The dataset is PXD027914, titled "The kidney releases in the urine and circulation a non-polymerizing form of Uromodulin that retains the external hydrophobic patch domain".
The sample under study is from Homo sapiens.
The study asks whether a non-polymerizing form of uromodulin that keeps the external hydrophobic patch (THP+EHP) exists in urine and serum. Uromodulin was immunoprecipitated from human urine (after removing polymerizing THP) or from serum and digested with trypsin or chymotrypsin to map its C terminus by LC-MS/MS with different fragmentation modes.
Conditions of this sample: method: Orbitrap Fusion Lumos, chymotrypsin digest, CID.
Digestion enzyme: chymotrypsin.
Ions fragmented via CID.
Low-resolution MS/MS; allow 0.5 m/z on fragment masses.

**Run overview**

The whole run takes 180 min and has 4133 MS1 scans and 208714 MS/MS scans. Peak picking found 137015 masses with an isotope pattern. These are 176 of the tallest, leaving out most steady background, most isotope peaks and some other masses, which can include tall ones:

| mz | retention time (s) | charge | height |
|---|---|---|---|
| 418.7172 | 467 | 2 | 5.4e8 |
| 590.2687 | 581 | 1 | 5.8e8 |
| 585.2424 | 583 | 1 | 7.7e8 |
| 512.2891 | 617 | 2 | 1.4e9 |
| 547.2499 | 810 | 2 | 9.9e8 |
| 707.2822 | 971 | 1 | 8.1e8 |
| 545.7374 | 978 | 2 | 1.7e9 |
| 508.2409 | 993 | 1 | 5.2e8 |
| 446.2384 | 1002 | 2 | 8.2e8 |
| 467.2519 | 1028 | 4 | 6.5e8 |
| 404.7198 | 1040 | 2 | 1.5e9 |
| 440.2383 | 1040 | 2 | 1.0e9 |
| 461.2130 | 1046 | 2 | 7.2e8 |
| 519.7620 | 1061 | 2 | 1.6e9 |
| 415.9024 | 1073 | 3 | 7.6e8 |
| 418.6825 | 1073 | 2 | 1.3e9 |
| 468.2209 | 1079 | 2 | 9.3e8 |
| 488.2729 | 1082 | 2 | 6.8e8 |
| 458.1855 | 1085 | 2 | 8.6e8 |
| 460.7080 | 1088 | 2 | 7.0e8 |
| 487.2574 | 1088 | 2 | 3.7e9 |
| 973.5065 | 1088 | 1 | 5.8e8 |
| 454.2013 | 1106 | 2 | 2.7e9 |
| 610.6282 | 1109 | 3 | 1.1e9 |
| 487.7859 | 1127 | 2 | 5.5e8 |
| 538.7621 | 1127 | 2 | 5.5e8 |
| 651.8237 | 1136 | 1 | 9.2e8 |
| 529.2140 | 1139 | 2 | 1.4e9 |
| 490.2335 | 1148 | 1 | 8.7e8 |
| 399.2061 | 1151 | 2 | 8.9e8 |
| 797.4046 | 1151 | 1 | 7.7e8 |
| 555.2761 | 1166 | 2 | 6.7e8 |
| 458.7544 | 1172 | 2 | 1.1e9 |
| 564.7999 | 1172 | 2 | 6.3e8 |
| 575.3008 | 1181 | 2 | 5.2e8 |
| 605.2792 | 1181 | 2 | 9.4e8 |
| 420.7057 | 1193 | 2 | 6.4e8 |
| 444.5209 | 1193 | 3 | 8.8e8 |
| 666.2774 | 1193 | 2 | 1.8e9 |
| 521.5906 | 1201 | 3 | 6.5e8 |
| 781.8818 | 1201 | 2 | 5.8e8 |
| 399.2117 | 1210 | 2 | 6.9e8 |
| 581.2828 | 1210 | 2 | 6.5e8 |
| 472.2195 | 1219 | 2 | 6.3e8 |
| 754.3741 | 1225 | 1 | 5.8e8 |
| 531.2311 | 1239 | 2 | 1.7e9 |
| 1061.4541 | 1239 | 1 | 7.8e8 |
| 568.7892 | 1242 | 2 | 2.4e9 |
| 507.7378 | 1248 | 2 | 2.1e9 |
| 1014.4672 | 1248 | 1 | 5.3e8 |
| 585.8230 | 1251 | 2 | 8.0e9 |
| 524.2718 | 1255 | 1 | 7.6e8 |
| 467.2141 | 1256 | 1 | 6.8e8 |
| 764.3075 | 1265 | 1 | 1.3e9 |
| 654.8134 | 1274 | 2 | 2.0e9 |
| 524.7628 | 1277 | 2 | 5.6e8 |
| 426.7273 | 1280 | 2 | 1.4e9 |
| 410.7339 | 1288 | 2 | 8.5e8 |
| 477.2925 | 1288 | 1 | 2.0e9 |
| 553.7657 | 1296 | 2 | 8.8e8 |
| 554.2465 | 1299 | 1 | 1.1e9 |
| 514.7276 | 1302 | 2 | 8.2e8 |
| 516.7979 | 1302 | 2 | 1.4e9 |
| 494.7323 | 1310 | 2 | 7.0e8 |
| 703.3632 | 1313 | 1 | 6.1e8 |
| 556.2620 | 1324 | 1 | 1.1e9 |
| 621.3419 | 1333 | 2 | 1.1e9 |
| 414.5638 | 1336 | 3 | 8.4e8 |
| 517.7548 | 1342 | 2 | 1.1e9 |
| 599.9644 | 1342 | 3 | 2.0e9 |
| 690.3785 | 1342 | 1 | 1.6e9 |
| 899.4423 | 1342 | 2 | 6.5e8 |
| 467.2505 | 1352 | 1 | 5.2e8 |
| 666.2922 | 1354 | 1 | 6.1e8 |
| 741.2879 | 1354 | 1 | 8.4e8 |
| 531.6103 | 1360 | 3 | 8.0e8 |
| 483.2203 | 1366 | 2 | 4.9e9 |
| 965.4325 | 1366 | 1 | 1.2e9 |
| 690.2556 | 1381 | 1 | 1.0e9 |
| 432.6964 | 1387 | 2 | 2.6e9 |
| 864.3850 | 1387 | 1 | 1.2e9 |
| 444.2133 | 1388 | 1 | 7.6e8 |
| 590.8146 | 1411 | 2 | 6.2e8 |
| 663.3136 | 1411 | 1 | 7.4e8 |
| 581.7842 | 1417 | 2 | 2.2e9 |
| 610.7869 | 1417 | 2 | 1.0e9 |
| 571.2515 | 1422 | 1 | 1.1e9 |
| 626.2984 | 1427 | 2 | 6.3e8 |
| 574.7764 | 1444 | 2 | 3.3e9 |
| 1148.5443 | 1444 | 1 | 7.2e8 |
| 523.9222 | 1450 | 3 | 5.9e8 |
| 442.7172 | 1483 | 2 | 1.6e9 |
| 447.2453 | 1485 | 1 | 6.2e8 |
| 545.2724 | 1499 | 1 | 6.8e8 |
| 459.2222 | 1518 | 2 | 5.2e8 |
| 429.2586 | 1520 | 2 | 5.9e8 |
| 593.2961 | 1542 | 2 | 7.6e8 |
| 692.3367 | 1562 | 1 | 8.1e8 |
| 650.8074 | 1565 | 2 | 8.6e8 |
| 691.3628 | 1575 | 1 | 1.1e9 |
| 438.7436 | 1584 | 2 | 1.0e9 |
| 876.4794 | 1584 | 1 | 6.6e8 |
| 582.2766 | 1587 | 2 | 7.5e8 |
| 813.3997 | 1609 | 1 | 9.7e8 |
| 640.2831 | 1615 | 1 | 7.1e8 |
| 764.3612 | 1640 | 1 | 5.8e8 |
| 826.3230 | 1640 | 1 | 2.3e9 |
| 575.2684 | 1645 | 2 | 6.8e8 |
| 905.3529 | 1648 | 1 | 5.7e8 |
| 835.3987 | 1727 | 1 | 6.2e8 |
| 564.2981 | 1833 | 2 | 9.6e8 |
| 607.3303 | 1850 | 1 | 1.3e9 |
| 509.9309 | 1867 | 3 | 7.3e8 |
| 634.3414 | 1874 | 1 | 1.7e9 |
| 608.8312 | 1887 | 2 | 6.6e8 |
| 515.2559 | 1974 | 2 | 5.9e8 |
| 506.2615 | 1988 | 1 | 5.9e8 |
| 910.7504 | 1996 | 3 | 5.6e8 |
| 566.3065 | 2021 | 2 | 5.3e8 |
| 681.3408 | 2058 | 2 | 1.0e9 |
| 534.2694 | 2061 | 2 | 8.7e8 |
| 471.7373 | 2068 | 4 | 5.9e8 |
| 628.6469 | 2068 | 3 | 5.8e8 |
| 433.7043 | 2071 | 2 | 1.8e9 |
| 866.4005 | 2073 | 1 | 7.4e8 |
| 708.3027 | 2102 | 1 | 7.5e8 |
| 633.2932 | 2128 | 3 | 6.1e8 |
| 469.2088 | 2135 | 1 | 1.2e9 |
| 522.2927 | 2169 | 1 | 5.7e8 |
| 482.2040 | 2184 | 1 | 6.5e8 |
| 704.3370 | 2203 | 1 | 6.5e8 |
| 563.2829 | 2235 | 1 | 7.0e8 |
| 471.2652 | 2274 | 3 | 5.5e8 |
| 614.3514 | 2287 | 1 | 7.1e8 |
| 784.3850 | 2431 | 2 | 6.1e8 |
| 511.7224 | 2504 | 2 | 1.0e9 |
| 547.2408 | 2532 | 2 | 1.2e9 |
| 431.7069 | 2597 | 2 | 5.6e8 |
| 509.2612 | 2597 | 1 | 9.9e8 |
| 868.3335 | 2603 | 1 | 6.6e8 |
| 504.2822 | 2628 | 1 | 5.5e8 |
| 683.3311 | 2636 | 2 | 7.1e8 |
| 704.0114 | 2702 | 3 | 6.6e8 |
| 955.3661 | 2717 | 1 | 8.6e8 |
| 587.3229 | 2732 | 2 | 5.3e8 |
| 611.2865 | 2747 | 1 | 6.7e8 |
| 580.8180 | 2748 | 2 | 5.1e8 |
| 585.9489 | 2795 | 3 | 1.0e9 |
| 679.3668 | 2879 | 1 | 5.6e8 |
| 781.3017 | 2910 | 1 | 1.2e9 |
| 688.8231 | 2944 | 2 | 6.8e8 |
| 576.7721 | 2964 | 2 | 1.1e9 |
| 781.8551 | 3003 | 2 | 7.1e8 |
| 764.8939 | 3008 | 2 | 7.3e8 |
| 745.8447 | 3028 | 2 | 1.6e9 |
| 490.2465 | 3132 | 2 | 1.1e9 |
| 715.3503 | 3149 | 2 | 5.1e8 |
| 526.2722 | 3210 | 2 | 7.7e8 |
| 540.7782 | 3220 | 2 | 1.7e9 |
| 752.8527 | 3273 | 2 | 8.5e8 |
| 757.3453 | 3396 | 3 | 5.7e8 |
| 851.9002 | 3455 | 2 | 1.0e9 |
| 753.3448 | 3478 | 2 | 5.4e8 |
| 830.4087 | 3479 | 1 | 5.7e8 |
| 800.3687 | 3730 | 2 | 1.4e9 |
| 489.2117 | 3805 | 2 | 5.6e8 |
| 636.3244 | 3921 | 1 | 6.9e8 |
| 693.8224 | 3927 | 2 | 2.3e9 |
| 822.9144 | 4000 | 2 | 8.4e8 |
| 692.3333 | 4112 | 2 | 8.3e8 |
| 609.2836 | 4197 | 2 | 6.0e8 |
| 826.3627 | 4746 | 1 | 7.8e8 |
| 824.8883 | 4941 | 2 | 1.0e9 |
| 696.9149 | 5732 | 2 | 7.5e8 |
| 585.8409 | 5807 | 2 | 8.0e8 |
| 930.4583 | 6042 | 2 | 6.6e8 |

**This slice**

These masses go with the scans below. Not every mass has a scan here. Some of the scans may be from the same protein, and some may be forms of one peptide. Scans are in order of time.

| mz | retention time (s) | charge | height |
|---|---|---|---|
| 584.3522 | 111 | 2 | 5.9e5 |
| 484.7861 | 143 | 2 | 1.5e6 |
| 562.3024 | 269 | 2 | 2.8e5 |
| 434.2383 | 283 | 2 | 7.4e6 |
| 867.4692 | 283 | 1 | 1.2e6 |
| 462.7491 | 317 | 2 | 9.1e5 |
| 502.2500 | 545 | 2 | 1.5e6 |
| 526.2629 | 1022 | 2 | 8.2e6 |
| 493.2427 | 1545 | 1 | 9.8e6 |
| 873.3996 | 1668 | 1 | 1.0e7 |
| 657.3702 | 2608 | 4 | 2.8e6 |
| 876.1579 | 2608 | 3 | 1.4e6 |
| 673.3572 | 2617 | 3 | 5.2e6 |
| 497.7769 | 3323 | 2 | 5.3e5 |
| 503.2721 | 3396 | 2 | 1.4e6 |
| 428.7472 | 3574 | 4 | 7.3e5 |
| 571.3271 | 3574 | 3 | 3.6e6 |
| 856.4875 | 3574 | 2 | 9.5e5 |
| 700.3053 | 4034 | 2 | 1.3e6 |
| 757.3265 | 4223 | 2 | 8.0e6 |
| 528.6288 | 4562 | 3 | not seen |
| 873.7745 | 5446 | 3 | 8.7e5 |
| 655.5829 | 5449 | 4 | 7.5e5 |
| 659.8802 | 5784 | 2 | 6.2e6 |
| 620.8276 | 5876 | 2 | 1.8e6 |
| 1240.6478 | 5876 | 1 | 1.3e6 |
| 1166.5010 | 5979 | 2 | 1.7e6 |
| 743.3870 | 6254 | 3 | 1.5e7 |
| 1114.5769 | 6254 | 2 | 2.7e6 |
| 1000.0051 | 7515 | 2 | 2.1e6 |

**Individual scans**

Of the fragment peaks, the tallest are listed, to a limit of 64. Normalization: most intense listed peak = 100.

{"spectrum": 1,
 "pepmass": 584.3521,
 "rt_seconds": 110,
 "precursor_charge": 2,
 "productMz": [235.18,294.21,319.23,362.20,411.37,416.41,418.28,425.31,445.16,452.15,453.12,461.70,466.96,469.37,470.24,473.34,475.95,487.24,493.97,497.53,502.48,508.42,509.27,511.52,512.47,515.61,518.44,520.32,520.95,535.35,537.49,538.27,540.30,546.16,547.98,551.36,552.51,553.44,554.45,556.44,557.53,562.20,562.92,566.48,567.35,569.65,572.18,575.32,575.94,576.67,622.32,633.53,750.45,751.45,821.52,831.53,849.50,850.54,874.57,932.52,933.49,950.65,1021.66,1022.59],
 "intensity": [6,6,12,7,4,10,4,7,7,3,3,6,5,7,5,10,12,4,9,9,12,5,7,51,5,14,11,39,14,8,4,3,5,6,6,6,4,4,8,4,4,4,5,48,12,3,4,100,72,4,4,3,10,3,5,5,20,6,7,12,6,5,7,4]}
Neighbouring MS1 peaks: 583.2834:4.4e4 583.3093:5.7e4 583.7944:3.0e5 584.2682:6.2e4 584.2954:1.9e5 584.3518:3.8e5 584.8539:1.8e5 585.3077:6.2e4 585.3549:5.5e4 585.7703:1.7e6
Hits:
  HRLQSKVTAK [very high]
Interpreted peaks:
319.23 y3 +TAK
418.28 y4 +V
633.53 y6 +SK
874.57 y8 +LQ
294.21 b2 +HR
535.35 b4 +LQ
622.32 b5 +S
750.45 b6 +K
849.50 b7 +V
950.65 b8 +T
475.95 b8²⁺
1021.66 b9 +A
511.52 b9²⁺
518.44 b4-NH3
831.53 b7-H2O
416.41 b7-H2O²⁺
932.52 b8-H2O
502.48 b9-H2O²⁺
821.52 a7
575.32 p-H2O²⁺
751.45 b6 M+1
850.54 b7 M+1
1022.59 b9 M+1

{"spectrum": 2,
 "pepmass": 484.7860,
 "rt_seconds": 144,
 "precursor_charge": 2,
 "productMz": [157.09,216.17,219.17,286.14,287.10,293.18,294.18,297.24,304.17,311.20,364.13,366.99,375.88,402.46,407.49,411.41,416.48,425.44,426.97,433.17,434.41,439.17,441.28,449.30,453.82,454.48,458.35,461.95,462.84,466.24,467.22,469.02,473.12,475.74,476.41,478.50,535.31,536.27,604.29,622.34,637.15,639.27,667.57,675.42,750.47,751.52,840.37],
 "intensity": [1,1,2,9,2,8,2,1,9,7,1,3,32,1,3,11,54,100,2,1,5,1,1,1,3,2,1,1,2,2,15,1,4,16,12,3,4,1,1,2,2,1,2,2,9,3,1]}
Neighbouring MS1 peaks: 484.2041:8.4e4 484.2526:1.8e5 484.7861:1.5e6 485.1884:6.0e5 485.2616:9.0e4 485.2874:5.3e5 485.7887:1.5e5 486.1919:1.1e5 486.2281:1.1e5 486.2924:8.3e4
Relative to scan 1, the neutral mass is about 199.13 Da lighter. The peaks in common include scan 1's b2, b4 and b6. Moved by the same mass: scan 1's y4 to 219.17 (y2 here), y6 to 434.41 (y4 here).
Hits:
  HRLQSKVT [very high]
Interpreted peaks:
219.17 y2 +VT
434.41 y4 +SK
416.48 y7²⁺ +RLQ
294.18 b2 +HR
535.31 b4 +LQ
750.47 b6 +SK
375.88 b6²⁺
425.44 b7²⁺ +V
475.74 p-H2O²⁺
536.27 b4 M+1
751.52 b6 M+1

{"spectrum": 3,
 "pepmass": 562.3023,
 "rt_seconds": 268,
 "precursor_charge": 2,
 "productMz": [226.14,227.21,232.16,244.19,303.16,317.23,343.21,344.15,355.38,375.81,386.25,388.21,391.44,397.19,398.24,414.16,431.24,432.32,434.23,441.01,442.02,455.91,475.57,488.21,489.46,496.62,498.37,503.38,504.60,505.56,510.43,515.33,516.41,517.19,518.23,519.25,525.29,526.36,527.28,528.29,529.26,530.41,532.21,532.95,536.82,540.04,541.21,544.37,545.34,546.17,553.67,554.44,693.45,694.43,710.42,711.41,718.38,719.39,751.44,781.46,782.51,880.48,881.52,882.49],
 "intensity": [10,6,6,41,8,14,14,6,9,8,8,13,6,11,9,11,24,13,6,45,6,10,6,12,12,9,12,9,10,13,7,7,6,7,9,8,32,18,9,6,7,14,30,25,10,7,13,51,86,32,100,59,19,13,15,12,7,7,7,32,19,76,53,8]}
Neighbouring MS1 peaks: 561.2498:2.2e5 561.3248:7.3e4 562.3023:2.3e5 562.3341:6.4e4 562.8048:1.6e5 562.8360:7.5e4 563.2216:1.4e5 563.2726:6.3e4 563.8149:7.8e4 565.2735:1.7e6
Hits:
  NEVAGKHGVGR [very high]
Interpreted peaks:
232.16 y2 +GR
388.21 y4 +GV
525.29 y5 +H
710.42 y7 +GK
781.46 y8 +A
391.44 y8²⁺
880.48 y9 +V
441.01 y9²⁺
505.56 y10²⁺ +E
244.19 b2 +NE
343.21 b3 +V
414.16 b4 +A
226.14 b2-H2O
397.19 b4-NH3
718.38 b7-H2O
719.39 b7-NH3
386.25 a4
553.67 p-H2O²⁺
782.51 y8 M+1
881.52 y9 M+1

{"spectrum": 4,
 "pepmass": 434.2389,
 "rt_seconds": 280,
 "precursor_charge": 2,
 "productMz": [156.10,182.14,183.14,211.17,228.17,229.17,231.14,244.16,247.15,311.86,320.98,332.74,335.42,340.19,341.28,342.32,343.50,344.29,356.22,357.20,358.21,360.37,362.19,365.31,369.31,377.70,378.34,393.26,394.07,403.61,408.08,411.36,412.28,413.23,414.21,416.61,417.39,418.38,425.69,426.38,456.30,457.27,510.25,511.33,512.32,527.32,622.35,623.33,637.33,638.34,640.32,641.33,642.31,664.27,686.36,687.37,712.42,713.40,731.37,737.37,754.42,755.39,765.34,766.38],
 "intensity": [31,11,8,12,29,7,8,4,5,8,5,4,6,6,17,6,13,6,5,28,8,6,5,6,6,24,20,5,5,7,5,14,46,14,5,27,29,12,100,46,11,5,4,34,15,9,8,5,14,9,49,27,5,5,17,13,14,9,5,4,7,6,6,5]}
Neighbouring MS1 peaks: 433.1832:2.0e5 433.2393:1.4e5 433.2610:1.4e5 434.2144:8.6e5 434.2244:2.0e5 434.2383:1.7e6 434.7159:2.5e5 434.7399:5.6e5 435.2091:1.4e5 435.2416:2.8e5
Hits:
  LNEVAGKH [very high]
Interpreted peaks:
156.10 y1 +H
341.28 y3 +GK
412.28 y4 +A
511.33 y5 +V
640.32 y6 +E
754.42 y7 +N
377.70 y7²⁺
228.17 b2 +LN
357.20 b3 +E
456.30 b4 +V
527.32 b5 +A
712.42 b7 +GK
622.35 y6-H2O
737.37 y7-NH3
211.17 b2-NH3
340.19 b3-NH3
510.25 b5-NH3
425.69 p-H2O²⁺
358.21 b3 M+1
413.23 y4 M+1
512.32 y5 M+1
641.33 y6 M+1

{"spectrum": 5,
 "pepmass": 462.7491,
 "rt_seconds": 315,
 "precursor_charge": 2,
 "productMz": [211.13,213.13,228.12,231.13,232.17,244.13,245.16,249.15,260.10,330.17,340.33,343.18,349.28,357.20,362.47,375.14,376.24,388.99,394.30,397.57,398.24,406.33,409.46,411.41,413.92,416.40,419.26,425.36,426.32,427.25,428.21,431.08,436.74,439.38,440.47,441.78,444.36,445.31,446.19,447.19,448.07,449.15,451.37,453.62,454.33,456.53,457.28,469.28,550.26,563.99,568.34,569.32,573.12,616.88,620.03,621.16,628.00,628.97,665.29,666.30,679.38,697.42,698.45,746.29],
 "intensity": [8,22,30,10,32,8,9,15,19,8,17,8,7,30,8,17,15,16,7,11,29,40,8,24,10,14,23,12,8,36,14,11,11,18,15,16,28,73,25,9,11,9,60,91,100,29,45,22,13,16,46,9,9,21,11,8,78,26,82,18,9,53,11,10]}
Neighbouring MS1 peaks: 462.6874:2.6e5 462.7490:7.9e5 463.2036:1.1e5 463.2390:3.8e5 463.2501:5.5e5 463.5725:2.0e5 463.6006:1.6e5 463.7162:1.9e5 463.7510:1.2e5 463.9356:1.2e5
Relative to scan 4, the neutral mass is about 57.02 Da heavier. Shared peaks include scan 4's b2 and b3. Shifted by that mass: scan 4's y1 to 213.13 (y2 here), y3 to 398.24 (y4 here), y4 to 469.28 (y5 here), y5 to 568.34 (y6 here), y6 to 697.42 (y7 here).
Hits:
  LNEVAGKHG [very high]
Interpreted peaks:
213.13 y2 +HG
398.24 y4 +GK
469.28 y5 +A
568.34 y6 +V
697.42 y7 +E
349.28 y7²⁺
406.33 y8²⁺ +N
228.12 b2 +LN
357.20 b3 +E
679.38 y7-H2O
211.13 b2-NH3
453.62 p-H2O²⁺
569.32 y6 M+1
698.45 y7 M+1

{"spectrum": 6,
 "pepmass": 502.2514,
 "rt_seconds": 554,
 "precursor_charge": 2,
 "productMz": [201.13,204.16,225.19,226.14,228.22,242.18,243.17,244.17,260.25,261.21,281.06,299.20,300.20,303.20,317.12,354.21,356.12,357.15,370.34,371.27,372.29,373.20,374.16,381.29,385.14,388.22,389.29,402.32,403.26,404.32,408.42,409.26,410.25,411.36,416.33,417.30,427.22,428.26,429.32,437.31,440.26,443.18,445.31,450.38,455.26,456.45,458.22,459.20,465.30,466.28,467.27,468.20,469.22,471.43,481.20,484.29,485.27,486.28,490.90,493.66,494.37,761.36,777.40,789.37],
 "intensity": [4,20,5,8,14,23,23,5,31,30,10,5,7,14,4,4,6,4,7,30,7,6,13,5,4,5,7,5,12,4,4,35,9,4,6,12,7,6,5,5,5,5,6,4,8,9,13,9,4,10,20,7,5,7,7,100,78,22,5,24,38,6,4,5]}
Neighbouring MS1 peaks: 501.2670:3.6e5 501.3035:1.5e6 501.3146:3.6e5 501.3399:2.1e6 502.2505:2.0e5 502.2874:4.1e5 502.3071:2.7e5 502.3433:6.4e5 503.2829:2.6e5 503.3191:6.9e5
Hits:
  EIQDEELK [low]
  LEENEEKL [very low]
Interpreted peaks under the best match:
260.25 y2 +LK
389.29 y3 +E
761.36 y6 +QDE
243.17 b2 +EI
371.27 b3 +Q
242.18 y2-H2O
225.19 b2-H2O
354.21 b3-NH3

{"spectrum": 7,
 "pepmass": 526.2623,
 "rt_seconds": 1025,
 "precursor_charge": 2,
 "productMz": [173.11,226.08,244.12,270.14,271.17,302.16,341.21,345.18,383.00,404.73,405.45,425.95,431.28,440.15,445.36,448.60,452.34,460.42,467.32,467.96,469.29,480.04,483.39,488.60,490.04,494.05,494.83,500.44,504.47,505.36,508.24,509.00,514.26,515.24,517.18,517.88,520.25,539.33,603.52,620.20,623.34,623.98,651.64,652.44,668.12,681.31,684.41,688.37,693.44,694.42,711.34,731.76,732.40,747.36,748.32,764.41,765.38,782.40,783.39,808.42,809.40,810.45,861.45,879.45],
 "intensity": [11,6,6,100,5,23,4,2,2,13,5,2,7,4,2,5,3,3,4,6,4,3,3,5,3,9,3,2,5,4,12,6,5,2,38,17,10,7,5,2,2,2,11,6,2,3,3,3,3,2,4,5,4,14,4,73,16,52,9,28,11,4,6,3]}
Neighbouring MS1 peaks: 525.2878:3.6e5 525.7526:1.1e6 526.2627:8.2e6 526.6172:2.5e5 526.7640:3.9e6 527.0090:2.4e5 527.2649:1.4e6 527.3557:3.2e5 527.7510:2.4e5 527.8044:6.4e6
Hits:
  ENPKNQAPPG [very high]
Interpreted peaks:
173.11 y2 +PG
270.14 y3 +P
808.42 y8
404.73 y8²⁺
244.12 b2 +EN
782.40 b7
879.45 b8 +P
226.08 b2-H2O
764.41 b7-H2O
861.45 b8-H2O
517.18 p-H2O²⁺
783.39 b7 M+1
809.40 y8 M+1

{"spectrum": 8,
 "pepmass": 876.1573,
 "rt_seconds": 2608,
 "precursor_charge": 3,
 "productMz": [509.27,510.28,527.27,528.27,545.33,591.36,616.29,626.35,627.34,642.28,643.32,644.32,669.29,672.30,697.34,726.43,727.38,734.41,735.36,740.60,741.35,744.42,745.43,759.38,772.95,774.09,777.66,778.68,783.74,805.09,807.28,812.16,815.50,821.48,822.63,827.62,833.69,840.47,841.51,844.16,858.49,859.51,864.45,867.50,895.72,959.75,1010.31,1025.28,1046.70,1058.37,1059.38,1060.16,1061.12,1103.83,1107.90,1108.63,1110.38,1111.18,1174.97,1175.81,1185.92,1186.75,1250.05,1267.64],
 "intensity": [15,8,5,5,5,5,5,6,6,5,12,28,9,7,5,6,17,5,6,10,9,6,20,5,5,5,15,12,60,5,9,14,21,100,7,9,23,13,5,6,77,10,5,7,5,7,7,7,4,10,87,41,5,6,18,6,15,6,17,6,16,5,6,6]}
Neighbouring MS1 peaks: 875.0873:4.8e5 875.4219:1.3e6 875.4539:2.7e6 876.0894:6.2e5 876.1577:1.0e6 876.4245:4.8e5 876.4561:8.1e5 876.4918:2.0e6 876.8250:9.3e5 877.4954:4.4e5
Hits:
  KKGVPVKVTNVKDGTTHQTSLELF [high]
Interpreted peaks:
1059.38 y19²⁺
1107.90 y20²⁺ +P
1185.92 y22²⁺ +GV
833.69 y23³⁺ +K
959.75 b18²⁺
1110.38 b21²⁺ +TSL
740.60 b21³⁺
1174.97 b22²⁺ +E
783.74 b22³⁺
821.48 b23³⁺ +L

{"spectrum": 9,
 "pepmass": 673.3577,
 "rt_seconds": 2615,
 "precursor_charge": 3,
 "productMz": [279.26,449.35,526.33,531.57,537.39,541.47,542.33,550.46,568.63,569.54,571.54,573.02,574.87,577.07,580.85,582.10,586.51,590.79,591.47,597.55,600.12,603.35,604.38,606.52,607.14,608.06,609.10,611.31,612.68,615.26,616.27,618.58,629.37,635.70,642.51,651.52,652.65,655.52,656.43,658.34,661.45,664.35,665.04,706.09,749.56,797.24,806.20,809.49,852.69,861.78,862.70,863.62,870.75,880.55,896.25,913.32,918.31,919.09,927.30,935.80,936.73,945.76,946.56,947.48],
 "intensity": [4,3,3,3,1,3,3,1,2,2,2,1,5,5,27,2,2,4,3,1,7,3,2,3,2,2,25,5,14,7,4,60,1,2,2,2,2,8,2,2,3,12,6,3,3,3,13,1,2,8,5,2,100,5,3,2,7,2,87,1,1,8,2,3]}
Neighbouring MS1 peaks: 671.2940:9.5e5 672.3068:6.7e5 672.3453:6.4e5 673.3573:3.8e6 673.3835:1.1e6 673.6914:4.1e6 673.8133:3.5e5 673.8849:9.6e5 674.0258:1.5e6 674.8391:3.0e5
Relative to scan 8, the neutral mass is about 608.40 Da lighter. Moved by the same mass, divided by the ion's charge: scan 8's b18²⁺ to 655.52 (b12²⁺ here), b21²⁺ to 806.20 (b15²⁺ here), b22²⁺ to 870.75 (b16²⁺ here), b22³⁺ to 580.85 (b16³⁺ here), b23³⁺ to 618.58 (b17³⁺ here).
Hits:
  KVTNVKDGTTHQTSLELF [very high]
Interpreted peaks:
279.26 y2 +LF
945.76 y17²⁺
542.33 b5
591.47 b11²⁺
655.52 b12²⁺ +Q
706.09 b13²⁺ +T
749.56 b14²⁺ +S
806.20 b15²⁺ +L
870.75 b16²⁺ +E
580.85 b16³⁺
927.30 b17²⁺ +L
618.58 b17³⁺
612.68 b17-H2O³⁺ or b17-NH3³⁺

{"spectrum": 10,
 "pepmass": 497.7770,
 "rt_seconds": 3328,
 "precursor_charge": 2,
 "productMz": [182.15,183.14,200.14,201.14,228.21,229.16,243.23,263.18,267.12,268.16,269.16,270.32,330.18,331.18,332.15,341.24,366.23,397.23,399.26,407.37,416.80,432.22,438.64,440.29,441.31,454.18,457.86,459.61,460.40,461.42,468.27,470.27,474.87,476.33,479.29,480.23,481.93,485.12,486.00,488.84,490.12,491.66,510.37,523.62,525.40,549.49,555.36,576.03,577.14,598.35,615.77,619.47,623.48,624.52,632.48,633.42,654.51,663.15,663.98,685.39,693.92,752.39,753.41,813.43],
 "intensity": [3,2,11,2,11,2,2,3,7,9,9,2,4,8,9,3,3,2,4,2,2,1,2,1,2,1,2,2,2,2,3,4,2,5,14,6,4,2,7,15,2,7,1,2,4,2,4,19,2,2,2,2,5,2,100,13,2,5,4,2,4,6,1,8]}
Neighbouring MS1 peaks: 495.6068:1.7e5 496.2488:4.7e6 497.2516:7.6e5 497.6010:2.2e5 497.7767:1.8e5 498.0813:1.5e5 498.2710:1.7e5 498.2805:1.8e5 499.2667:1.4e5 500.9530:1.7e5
Hits:
  LEELLSKY [high]
Interpreted peaks:
182.15 y1 +Y
397.23 y3 +SK
623.48 y5 +LL
752.39 y6 +E
685.39 b6
813.43 b7 +K
488.84 p-H2O²⁺
624.52 y5 M+1
753.41 y6 M+1

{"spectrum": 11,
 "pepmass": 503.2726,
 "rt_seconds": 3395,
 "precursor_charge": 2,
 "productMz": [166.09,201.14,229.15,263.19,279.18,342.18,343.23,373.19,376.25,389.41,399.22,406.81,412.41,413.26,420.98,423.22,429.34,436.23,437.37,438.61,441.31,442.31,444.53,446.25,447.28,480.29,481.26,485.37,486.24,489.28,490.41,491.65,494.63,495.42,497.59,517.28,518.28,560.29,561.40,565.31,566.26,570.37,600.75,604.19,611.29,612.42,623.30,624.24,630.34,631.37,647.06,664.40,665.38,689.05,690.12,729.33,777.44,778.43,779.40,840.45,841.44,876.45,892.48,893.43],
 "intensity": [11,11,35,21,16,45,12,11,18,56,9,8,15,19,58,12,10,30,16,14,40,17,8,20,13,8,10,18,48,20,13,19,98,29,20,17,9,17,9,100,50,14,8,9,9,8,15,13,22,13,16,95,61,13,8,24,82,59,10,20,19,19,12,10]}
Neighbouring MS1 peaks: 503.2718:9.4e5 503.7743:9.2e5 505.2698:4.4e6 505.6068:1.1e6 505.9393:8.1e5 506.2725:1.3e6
Hits:
  IDIVENRF [very high]
Interpreted peaks:
166.09 y1 +F
436.23 y3 +NR
565.31 y4 +E
664.40 y5 +V
777.44 y6 +I
389.41 y6²⁺
892.48 y7 +D
229.15 b2 +ID
342.18 b3 +I
441.31 b4 +V
570.37 b5 +E
840.45 b7 +NR
420.98 b7²⁺
423.22 b4-H2O
201.14 a2
494.63 p-H2O²⁺
566.26 y4 M+1

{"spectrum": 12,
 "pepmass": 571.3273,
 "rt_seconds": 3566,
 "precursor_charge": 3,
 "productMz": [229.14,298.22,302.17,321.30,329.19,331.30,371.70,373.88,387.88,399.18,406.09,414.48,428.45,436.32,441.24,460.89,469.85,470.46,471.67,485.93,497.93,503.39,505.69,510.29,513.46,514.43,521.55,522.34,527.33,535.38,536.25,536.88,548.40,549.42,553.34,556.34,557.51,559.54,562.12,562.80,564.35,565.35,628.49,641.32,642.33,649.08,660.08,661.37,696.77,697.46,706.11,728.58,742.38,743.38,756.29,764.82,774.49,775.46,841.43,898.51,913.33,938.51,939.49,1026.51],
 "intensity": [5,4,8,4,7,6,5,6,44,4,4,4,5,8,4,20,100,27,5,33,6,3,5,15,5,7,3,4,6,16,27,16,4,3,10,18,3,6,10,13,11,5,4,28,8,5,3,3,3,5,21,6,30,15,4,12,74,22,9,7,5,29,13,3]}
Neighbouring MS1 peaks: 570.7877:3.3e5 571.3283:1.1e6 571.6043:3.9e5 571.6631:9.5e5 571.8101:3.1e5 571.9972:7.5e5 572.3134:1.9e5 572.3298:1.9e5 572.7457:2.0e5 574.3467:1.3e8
Hits:
  KQHGIPIPVTPKNPW [very high]
Interpreted peaks:
302.17 y2 +PW
641.32 y5 +PKN
742.38 y6 +T
371.70 y6²⁺
841.43 y7 +V
938.51 y8 +P
469.85 y8²⁺
660.08 y12²⁺
728.58 y13²⁺ +H
564.35 b5
661.37 b6 +P
774.49 b7 +I
387.88 b7²⁺
436.32 b8²⁺ +P
485.93 b9²⁺ +V
649.08 b12²⁺ +TPK
706.11 b13²⁺ +N
399.18 y3-NH3
460.89 y8-H2O²⁺
229.14 a2
536.25 b10²⁺ or a5
565.35 b5 M+1
642.33 y5 M+1
743.38 y6 M+1
775.46 b7 M+1
939.49 y8 M+1

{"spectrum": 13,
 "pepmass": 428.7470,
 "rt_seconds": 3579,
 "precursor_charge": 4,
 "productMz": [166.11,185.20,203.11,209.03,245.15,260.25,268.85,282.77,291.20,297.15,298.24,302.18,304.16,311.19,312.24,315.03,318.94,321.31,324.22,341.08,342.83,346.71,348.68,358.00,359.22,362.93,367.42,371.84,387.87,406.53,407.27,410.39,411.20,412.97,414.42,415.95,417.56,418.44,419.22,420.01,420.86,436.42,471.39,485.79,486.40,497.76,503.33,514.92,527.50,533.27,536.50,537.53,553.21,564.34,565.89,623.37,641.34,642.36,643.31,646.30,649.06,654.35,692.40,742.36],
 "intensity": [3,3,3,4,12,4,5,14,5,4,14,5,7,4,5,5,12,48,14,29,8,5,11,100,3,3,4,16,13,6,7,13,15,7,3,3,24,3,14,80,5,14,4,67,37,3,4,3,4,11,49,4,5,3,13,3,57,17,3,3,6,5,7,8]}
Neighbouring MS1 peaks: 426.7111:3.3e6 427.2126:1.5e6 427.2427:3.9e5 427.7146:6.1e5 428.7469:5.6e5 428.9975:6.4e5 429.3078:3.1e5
Same neutral mass as scan 12, in a different charge state and at about the same time. Shared peaks include scan 12's b5, b7²⁺, b8²⁺, b9²⁺, y2, y5, y6 and y6²⁺.
Hits:
  KQHGIPIPVTPKNPW [very high]
Interpreted peaks:
302.18 y2 +PW
641.34 y5 +PKN
321.31 y5²⁺
742.36 y6 +T
371.84 y6²⁺
564.34 b5
282.77 b5²⁺
387.87 b7²⁺ +PI
436.42 b8²⁺ +P
485.79 b9²⁺ +V
324.22 b9³⁺
536.50 b10²⁺ +T
358.00 b10³⁺
565.89 y10-H2O²⁺
642.36 y5 M+1

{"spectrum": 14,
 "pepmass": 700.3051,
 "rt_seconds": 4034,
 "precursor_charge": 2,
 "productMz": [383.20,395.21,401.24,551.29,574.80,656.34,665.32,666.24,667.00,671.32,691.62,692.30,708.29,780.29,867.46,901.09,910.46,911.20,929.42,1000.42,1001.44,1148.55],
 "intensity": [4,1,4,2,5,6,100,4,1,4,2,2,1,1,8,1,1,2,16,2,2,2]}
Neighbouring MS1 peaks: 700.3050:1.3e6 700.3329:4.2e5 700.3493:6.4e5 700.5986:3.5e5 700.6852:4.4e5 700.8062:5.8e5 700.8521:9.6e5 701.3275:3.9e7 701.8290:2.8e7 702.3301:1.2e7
Hits:
  VQGDYEPTDATGF [high]
Interpreted peaks:
395.21 y4
692.30 b6
383.20 b4-NH3

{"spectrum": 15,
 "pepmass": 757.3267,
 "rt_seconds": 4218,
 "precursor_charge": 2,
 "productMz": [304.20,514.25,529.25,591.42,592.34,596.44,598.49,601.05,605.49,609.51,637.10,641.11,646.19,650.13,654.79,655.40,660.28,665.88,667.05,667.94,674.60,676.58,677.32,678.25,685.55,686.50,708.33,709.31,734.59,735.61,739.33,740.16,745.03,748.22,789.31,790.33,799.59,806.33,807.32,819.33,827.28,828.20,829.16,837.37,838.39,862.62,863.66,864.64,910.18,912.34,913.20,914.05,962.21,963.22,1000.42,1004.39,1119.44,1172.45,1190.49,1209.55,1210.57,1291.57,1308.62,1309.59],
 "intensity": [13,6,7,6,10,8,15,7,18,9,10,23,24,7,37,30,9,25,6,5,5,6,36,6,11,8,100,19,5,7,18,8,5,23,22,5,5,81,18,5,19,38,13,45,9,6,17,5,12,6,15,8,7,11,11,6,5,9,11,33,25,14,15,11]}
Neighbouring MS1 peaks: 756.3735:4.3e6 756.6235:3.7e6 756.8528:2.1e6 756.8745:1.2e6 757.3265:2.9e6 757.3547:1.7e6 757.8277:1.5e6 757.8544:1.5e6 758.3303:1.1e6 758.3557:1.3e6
Hits:
  NVQGDYEPTDATGF [very high]
Interpreted peaks:
708.33 y7
837.37 y8 +E
1000.42 y9 +Y
1172.45 y11 +GD
514.25 b5
677.32 b6 +Y
806.33 b7 +E
1004.39 b9 +PT
1119.44 b10 +D
1190.49 b11 +A
1291.57 b12 +T
819.33 y8-H2O
660.28 b6-NH3
789.31 b7-NH3
748.22 p-H2O²⁺
678.25 b6 M+1
709.31 y7 M+1
790.33 b7-NH3 M+1
807.32 b7 M+1
838.39 y8 M+1

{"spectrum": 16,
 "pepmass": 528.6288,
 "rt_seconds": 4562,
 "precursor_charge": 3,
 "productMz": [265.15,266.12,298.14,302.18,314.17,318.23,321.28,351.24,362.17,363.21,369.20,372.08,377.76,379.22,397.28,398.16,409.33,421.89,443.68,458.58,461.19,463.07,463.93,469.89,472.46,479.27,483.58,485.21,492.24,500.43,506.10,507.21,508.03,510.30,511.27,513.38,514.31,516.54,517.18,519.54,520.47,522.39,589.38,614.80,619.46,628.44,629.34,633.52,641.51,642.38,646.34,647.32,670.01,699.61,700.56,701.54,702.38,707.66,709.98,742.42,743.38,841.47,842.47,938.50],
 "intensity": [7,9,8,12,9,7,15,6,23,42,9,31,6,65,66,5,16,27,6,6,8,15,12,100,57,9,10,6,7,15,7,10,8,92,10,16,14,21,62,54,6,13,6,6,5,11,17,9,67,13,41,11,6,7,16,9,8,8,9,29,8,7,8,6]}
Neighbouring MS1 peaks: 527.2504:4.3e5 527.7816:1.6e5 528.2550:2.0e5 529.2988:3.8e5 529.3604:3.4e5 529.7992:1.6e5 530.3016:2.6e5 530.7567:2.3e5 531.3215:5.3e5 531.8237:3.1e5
Relative to scan 13, the neutral mass is about 128.09 Da lighter. Shared peaks include scan 13's y2, y5, y5²⁺ and y6. Moved by the same mass, divided by the ion's charge: scan 13's b10²⁺ to 472.46 (b9²⁺ here).
Hits:
  QHGIPIPVTPKNPW [very high]
Interpreted peaks:
302.18 y2 +PW
641.51 y5 +PKN
321.28 y5²⁺
742.42 y6 +T
841.47 y7 +V
938.50 y8 +P
469.89 y8²⁺
266.12 b2 +QH
646.34 b6
842.47 b8 +PV
472.46 b9²⁺ +T
628.44 b6-H2O
629.34 b6-NH3
363.21 b7-H2O²⁺
372.08 b7²⁺ or y6²⁺
642.38 y5 M+1
647.32 b6 M+1

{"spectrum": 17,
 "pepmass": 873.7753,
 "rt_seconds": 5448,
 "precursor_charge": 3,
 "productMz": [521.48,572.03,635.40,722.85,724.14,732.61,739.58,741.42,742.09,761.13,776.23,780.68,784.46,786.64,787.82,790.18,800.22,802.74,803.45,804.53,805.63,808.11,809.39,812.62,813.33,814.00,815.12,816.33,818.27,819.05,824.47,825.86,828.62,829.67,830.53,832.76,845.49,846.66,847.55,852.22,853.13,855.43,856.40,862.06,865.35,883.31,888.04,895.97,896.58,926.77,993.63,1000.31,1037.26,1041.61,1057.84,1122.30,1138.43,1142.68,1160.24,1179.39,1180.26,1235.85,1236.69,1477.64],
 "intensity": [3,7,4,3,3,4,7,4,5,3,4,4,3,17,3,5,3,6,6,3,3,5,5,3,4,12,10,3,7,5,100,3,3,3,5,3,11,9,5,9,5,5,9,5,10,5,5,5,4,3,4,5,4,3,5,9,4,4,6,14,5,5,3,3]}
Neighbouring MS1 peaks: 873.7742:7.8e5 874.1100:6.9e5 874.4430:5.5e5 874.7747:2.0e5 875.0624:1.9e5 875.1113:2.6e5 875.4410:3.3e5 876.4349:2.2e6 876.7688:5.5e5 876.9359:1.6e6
Hits:
  AKQHGIPIPVTPKNPWSM(+15.99)DENLM [very high]
Interpreted peaks:
855.43 y7
1138.43 y9 +PW
1477.64 y12 +PKN
888.04 y15²⁺ +PVT
635.40 b6
845.49 b8 +PI
1041.61 b10 +PV
1142.68 b11 +T
572.03 b11²⁺
741.42 b14²⁺ +PKN
1122.30 b20²⁺
1179.39 b21²⁺ +N
786.64 b21³⁺
1235.85 b22²⁺ +L
824.47 b22³⁺

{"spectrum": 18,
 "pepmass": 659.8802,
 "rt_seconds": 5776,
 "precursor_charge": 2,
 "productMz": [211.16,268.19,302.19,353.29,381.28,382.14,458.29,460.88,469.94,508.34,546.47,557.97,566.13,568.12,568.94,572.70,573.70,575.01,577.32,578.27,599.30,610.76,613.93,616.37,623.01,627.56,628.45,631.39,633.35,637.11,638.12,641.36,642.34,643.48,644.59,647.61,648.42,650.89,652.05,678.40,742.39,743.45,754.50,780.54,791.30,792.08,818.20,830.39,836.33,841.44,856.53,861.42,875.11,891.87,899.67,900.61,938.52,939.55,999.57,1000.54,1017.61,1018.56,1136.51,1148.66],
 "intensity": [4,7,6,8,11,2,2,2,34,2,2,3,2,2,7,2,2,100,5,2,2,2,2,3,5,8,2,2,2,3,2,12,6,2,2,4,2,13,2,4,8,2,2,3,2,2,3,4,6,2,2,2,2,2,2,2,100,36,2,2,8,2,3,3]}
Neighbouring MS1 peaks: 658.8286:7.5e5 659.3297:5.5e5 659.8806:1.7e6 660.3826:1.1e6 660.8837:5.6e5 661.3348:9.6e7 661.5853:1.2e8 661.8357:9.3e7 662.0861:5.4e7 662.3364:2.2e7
Against scan 16, the neutral mass is about 265.12 Da lighter. Recurring here: that scan's y2, y5, y6, y8 and y8²⁺. Shifted by that mass: scan 16's b6 to 381.28 (b4 here), b8 to 577.32 (b6 here).
Hits:
  GIPIPVTPKNPW [very high]
Interpreted peaks:
302.19 y2 +PW
641.36 y5 +PKN
742.39 y6 +T
938.52 y8 +PV
469.94 y8²⁺
1148.66 y10 +PI
575.01 y10²⁺
631.39 y11²⁺ +I
268.19 b3 +GIP
381.28 b4 +I
577.32 b6 +PV
678.40 b7 +T
1017.61 b10 +PKN
353.29 a4
650.89 p-H2O²⁺
382.14 b4 M+1
578.27 b6 M+1
642.34 y5 M+1
743.45 y6 M+1
939.55 y8 M+1
1018.56 b10 M+1

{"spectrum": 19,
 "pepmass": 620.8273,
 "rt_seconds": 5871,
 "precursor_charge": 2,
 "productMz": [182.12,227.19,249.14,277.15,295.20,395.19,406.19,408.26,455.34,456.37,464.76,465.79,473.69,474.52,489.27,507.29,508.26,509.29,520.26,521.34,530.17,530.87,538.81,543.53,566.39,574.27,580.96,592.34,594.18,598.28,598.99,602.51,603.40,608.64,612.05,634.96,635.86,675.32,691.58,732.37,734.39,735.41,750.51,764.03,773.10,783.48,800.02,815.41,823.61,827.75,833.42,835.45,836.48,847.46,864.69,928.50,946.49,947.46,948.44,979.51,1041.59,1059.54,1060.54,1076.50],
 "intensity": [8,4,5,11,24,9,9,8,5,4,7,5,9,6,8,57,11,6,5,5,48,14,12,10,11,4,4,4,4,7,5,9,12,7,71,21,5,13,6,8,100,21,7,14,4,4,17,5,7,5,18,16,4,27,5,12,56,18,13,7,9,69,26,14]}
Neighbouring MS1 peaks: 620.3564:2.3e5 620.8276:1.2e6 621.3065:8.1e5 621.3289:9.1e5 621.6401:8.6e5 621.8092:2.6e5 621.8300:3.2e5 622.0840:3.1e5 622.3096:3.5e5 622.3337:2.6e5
Hits:
  IYETPAGTILY [very high]
Interpreted peaks:
182.12 y1 +Y
295.20 y2 +L
408.26 y3 +I
509.29 y4 +T
566.39 y5 +G
734.39 y7 +PA
835.45 y8 +T
277.15 b2 +IY
406.19 b3 +E
507.29 b4 +T
675.32 b6 +PA
732.37 b7 +G
833.42 b8 +T
946.49 b9 +I
1059.54 b10 +L
489.27 b4-H2O
815.41 b8-H2O
928.50 b9-H2O
1041.59 b10-H2O
249.14 a2
612.05 p-H2O²⁺
508.26 b4 M+1
735.41 y7 M+1
836.48 y8 M+1
947.46 b9 M+1
1060.54 b10 M+1

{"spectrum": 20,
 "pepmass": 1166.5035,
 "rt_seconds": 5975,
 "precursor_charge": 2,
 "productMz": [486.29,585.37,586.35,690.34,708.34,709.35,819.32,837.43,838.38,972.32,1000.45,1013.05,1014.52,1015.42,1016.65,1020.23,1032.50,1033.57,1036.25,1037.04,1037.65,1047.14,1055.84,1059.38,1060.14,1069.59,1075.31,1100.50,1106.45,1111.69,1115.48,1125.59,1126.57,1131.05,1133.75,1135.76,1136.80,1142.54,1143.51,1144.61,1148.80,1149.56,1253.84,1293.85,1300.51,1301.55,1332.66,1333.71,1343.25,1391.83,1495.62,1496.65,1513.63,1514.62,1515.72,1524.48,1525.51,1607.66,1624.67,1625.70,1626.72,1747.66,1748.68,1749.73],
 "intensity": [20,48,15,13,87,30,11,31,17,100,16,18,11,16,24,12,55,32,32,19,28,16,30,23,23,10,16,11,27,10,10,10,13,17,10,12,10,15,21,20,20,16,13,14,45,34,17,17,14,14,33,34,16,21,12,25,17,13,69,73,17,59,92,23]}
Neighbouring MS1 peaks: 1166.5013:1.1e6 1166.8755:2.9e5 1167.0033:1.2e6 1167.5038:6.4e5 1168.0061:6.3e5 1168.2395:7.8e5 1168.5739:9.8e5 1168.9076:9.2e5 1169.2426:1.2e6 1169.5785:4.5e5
Relative to scan 15, the neutral mass is about 818.35 Da heavier. Recurring here: scan 15's y7, y8 and y9. Shifted by that mass: that scan's b5 to 1332.66 (b12 here), b6 to 1495.62 (b13 here), b7 to 1624.67 (b14 here).
Hits:
  NEELVSM(+15.99)NVQGDYEPTDATGF [high]
Interpreted peaks:
708.34 y7
837.43 y8 +E
1000.45 y9 +Y
1115.48 y10 +D
1300.51 y12 +QG
1513.63 y14 +NV
1747.66 y16 +SM(+15.99)
486.29 b4
585.37 b5 +V
819.32 b7 +SM(+15.99)
1032.50 b9 +NV
1332.66 b12 +QGD
1495.62 b13 +Y
1624.67 b14 +E
690.34 y7-H2O
1496.65 y14-NH3
1014.52 b9-H2O
1015.42 b9-NH3
1142.54 b10-H2O
1143.51 b10-NH3
1607.66 b14-NH3
586.35 b5 M+1
709.35 y7 M+1
838.38 y8 M+1
1033.57 b9 M+1
1301.55 y12 M+1
1333.71 b12 M+1
1625.70 b14 M+1

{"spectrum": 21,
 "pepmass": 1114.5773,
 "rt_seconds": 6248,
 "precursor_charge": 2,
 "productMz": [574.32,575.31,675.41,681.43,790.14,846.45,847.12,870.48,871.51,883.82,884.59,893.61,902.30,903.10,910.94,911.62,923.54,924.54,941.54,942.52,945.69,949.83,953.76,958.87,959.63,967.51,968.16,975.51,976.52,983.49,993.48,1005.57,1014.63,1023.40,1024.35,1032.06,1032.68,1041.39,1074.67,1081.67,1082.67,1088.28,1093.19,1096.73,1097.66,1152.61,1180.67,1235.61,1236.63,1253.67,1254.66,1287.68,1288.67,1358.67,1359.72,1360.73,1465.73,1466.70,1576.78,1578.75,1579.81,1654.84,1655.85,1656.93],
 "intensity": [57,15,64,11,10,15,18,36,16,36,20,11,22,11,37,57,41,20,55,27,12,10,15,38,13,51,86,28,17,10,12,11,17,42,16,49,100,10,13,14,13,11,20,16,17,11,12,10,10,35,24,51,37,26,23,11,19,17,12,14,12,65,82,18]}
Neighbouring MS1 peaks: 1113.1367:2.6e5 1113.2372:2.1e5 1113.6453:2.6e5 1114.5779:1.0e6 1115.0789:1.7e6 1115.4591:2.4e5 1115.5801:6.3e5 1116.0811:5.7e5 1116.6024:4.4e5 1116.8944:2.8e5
Hits:
  TKTQDPAKAPNTPDILEIEF [very high]
Interpreted peaks:
975.51 y8
1287.68 y11 +PNT
1358.67 y12 +A
1654.84 y15 +PAK
574.32 b5
870.48 b8 +PAK
941.54 b9 +A
1152.61 b11 +PN
1253.67 b12 +T
1465.73 b14 +PD
1578.75 b15 +I
790.14 b15²⁺
846.45 b16²⁺ +L
910.94 b17²⁺ +E
967.51 b18²⁺ +I
1032.06 b19²⁺ +E
923.54 b9-H2O
1235.61 b12-H2O
575.31 b5 M+1
871.51 b8 M+1
942.52 b9 M+1
976.52 y8 M+1
1254.66 b12 M+1
1288.67 y11 M+1
1359.72 y12 M+1
1466.70 b14 M+1
1579.81 b15 M+1
1655.85 y15 M+1

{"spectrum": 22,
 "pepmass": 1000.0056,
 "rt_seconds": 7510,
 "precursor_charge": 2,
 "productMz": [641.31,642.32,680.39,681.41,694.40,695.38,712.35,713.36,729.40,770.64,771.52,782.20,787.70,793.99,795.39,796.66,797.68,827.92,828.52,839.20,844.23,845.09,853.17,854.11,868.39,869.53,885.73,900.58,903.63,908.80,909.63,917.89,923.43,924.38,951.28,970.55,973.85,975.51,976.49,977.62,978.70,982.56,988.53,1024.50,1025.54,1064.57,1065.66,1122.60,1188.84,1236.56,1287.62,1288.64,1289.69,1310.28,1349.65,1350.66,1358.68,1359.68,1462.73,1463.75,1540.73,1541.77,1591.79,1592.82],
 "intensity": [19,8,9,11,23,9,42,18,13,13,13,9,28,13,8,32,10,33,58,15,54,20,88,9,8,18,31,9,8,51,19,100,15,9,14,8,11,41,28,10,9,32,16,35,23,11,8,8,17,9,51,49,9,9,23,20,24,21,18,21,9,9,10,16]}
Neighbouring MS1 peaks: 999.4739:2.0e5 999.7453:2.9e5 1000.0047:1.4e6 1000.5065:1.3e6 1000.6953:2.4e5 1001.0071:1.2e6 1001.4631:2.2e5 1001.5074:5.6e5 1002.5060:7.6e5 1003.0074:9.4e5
Against scan 21, the neutral mass is about 229.14 Da lighter. The peaks in common include scan 21's y8, y11 and y12. Shifted by that mass: that scan's b8 to 641.31 (b6 here), b9 to 712.35 (b7 here), b11 to 923.43 (b9 here), b12 to 1024.50 (b10 here), b14 to 1236.56 (b12 here).
Hits:
  TQDPAKAPNTPDILEIEF [very high]
Interpreted peaks:
975.51 y8
1287.62 y11 +PNT
1358.68 y12 +A
827.92 y15²⁺ +PAK
885.73 y16²⁺ +D
641.31 b6
712.35 b7 +A
923.43 b9 +PN
1024.50 b10 +T
1236.56 b12 +PD
1349.65 b13 +I
1462.73 b14 +L
1591.79 b15 +E
796.66 b15²⁺
853.17 b16²⁺ +I
1540.73 y14-NH3
694.40 b7-H2O
642.32 b6 M+1
713.36 b7 M+1
924.38 b9 M+1
976.49 y8 M+1
1025.54 b10 M+1
1288.64 y11 M+1
1350.66 b13 M+1
1359.68 y12 M+1
1541.77 y14-NH3 M+1

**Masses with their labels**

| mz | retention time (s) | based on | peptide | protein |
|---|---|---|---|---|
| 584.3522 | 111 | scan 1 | HRLQSKVTAK | ASS1 |
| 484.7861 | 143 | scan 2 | HRLQSKVT | ASS1 |
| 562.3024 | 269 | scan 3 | NEVAGKHGVGR | ASS1 |
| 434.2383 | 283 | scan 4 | LNEVAGKH | ASS1 |
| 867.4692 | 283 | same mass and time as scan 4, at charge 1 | LNEVAGKH | ASS1 |
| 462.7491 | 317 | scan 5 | LNEVAGKHG | ASS1 |
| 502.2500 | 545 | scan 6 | EIQDEELK (uncertain) | - |
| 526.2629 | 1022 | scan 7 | ENPKNQAPPG | ASS1 |
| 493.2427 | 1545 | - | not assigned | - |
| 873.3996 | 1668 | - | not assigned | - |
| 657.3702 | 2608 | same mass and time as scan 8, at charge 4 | KKGVPVKVTNVKDGTTHQTSLELF | ASS1 |
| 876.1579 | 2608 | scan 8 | KKGVPVKVTNVKDGTTHQTSLELF | ASS1 |
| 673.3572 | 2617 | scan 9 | KVTNVKDGTTHQTSLELF | ASS1 |
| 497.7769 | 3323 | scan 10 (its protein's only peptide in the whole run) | LEELLSKY | CRISPLD2 (rests on one peptide) |
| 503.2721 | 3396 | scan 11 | IDIVENRF | ASS1 |
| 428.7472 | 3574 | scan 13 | KQHGIPIPVTPKNPW | ASS1 |
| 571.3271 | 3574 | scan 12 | KQHGIPIPVTPKNPW | ASS1 |
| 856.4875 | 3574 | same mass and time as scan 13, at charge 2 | KQHGIPIPVTPKNPW | ASS1 |
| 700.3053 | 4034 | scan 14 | VQGDYEPTDATGF | ASS1 |
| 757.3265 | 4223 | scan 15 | NVQGDYEPTDATGF | ASS1 |
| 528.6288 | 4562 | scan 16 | QHGIPIPVTPKNPW | ASS1 |
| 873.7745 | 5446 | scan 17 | AKQHGIPIPVTPKNPWSM(+15.99)DENLM | ASS1 |
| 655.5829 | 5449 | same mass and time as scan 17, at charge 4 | AKQHGIPIPVTPKNPWSM(+15.99)DENLM | ASS1 |
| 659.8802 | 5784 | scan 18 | GIPIPVTPKNPW | ASS1 |
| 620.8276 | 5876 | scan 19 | IYETPAGTILY | ASS1 |
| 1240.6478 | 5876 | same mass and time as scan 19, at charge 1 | IYETPAGTILY | ASS1 |
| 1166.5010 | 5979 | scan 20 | NEELVSM(+15.99)NVQGDYEPTDATGF | ASS1 |
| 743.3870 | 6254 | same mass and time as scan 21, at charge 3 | TKTQDPAKAPNTPDILEIEF | ASS1 |
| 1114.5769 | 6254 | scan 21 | TKTQDPAKAPNTPDILEIEF | ASS1 |
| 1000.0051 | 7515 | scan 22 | TQDPAKAPNTPDILEIEF | ASS1 |

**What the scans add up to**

- Scans 1, 2, 3, 4, 5, 7, 8, 9, 11, 12, 13, 14, 15, 16, 17, 18, 19, 20, 21 and 22: 19 peptides of Argininosuccinate synthase (ASS1, P00966). These scans cover residues 164-186, 196-205, 208-251, 254-273, 281-291, 371-391 and 403-412 of its 412 residues.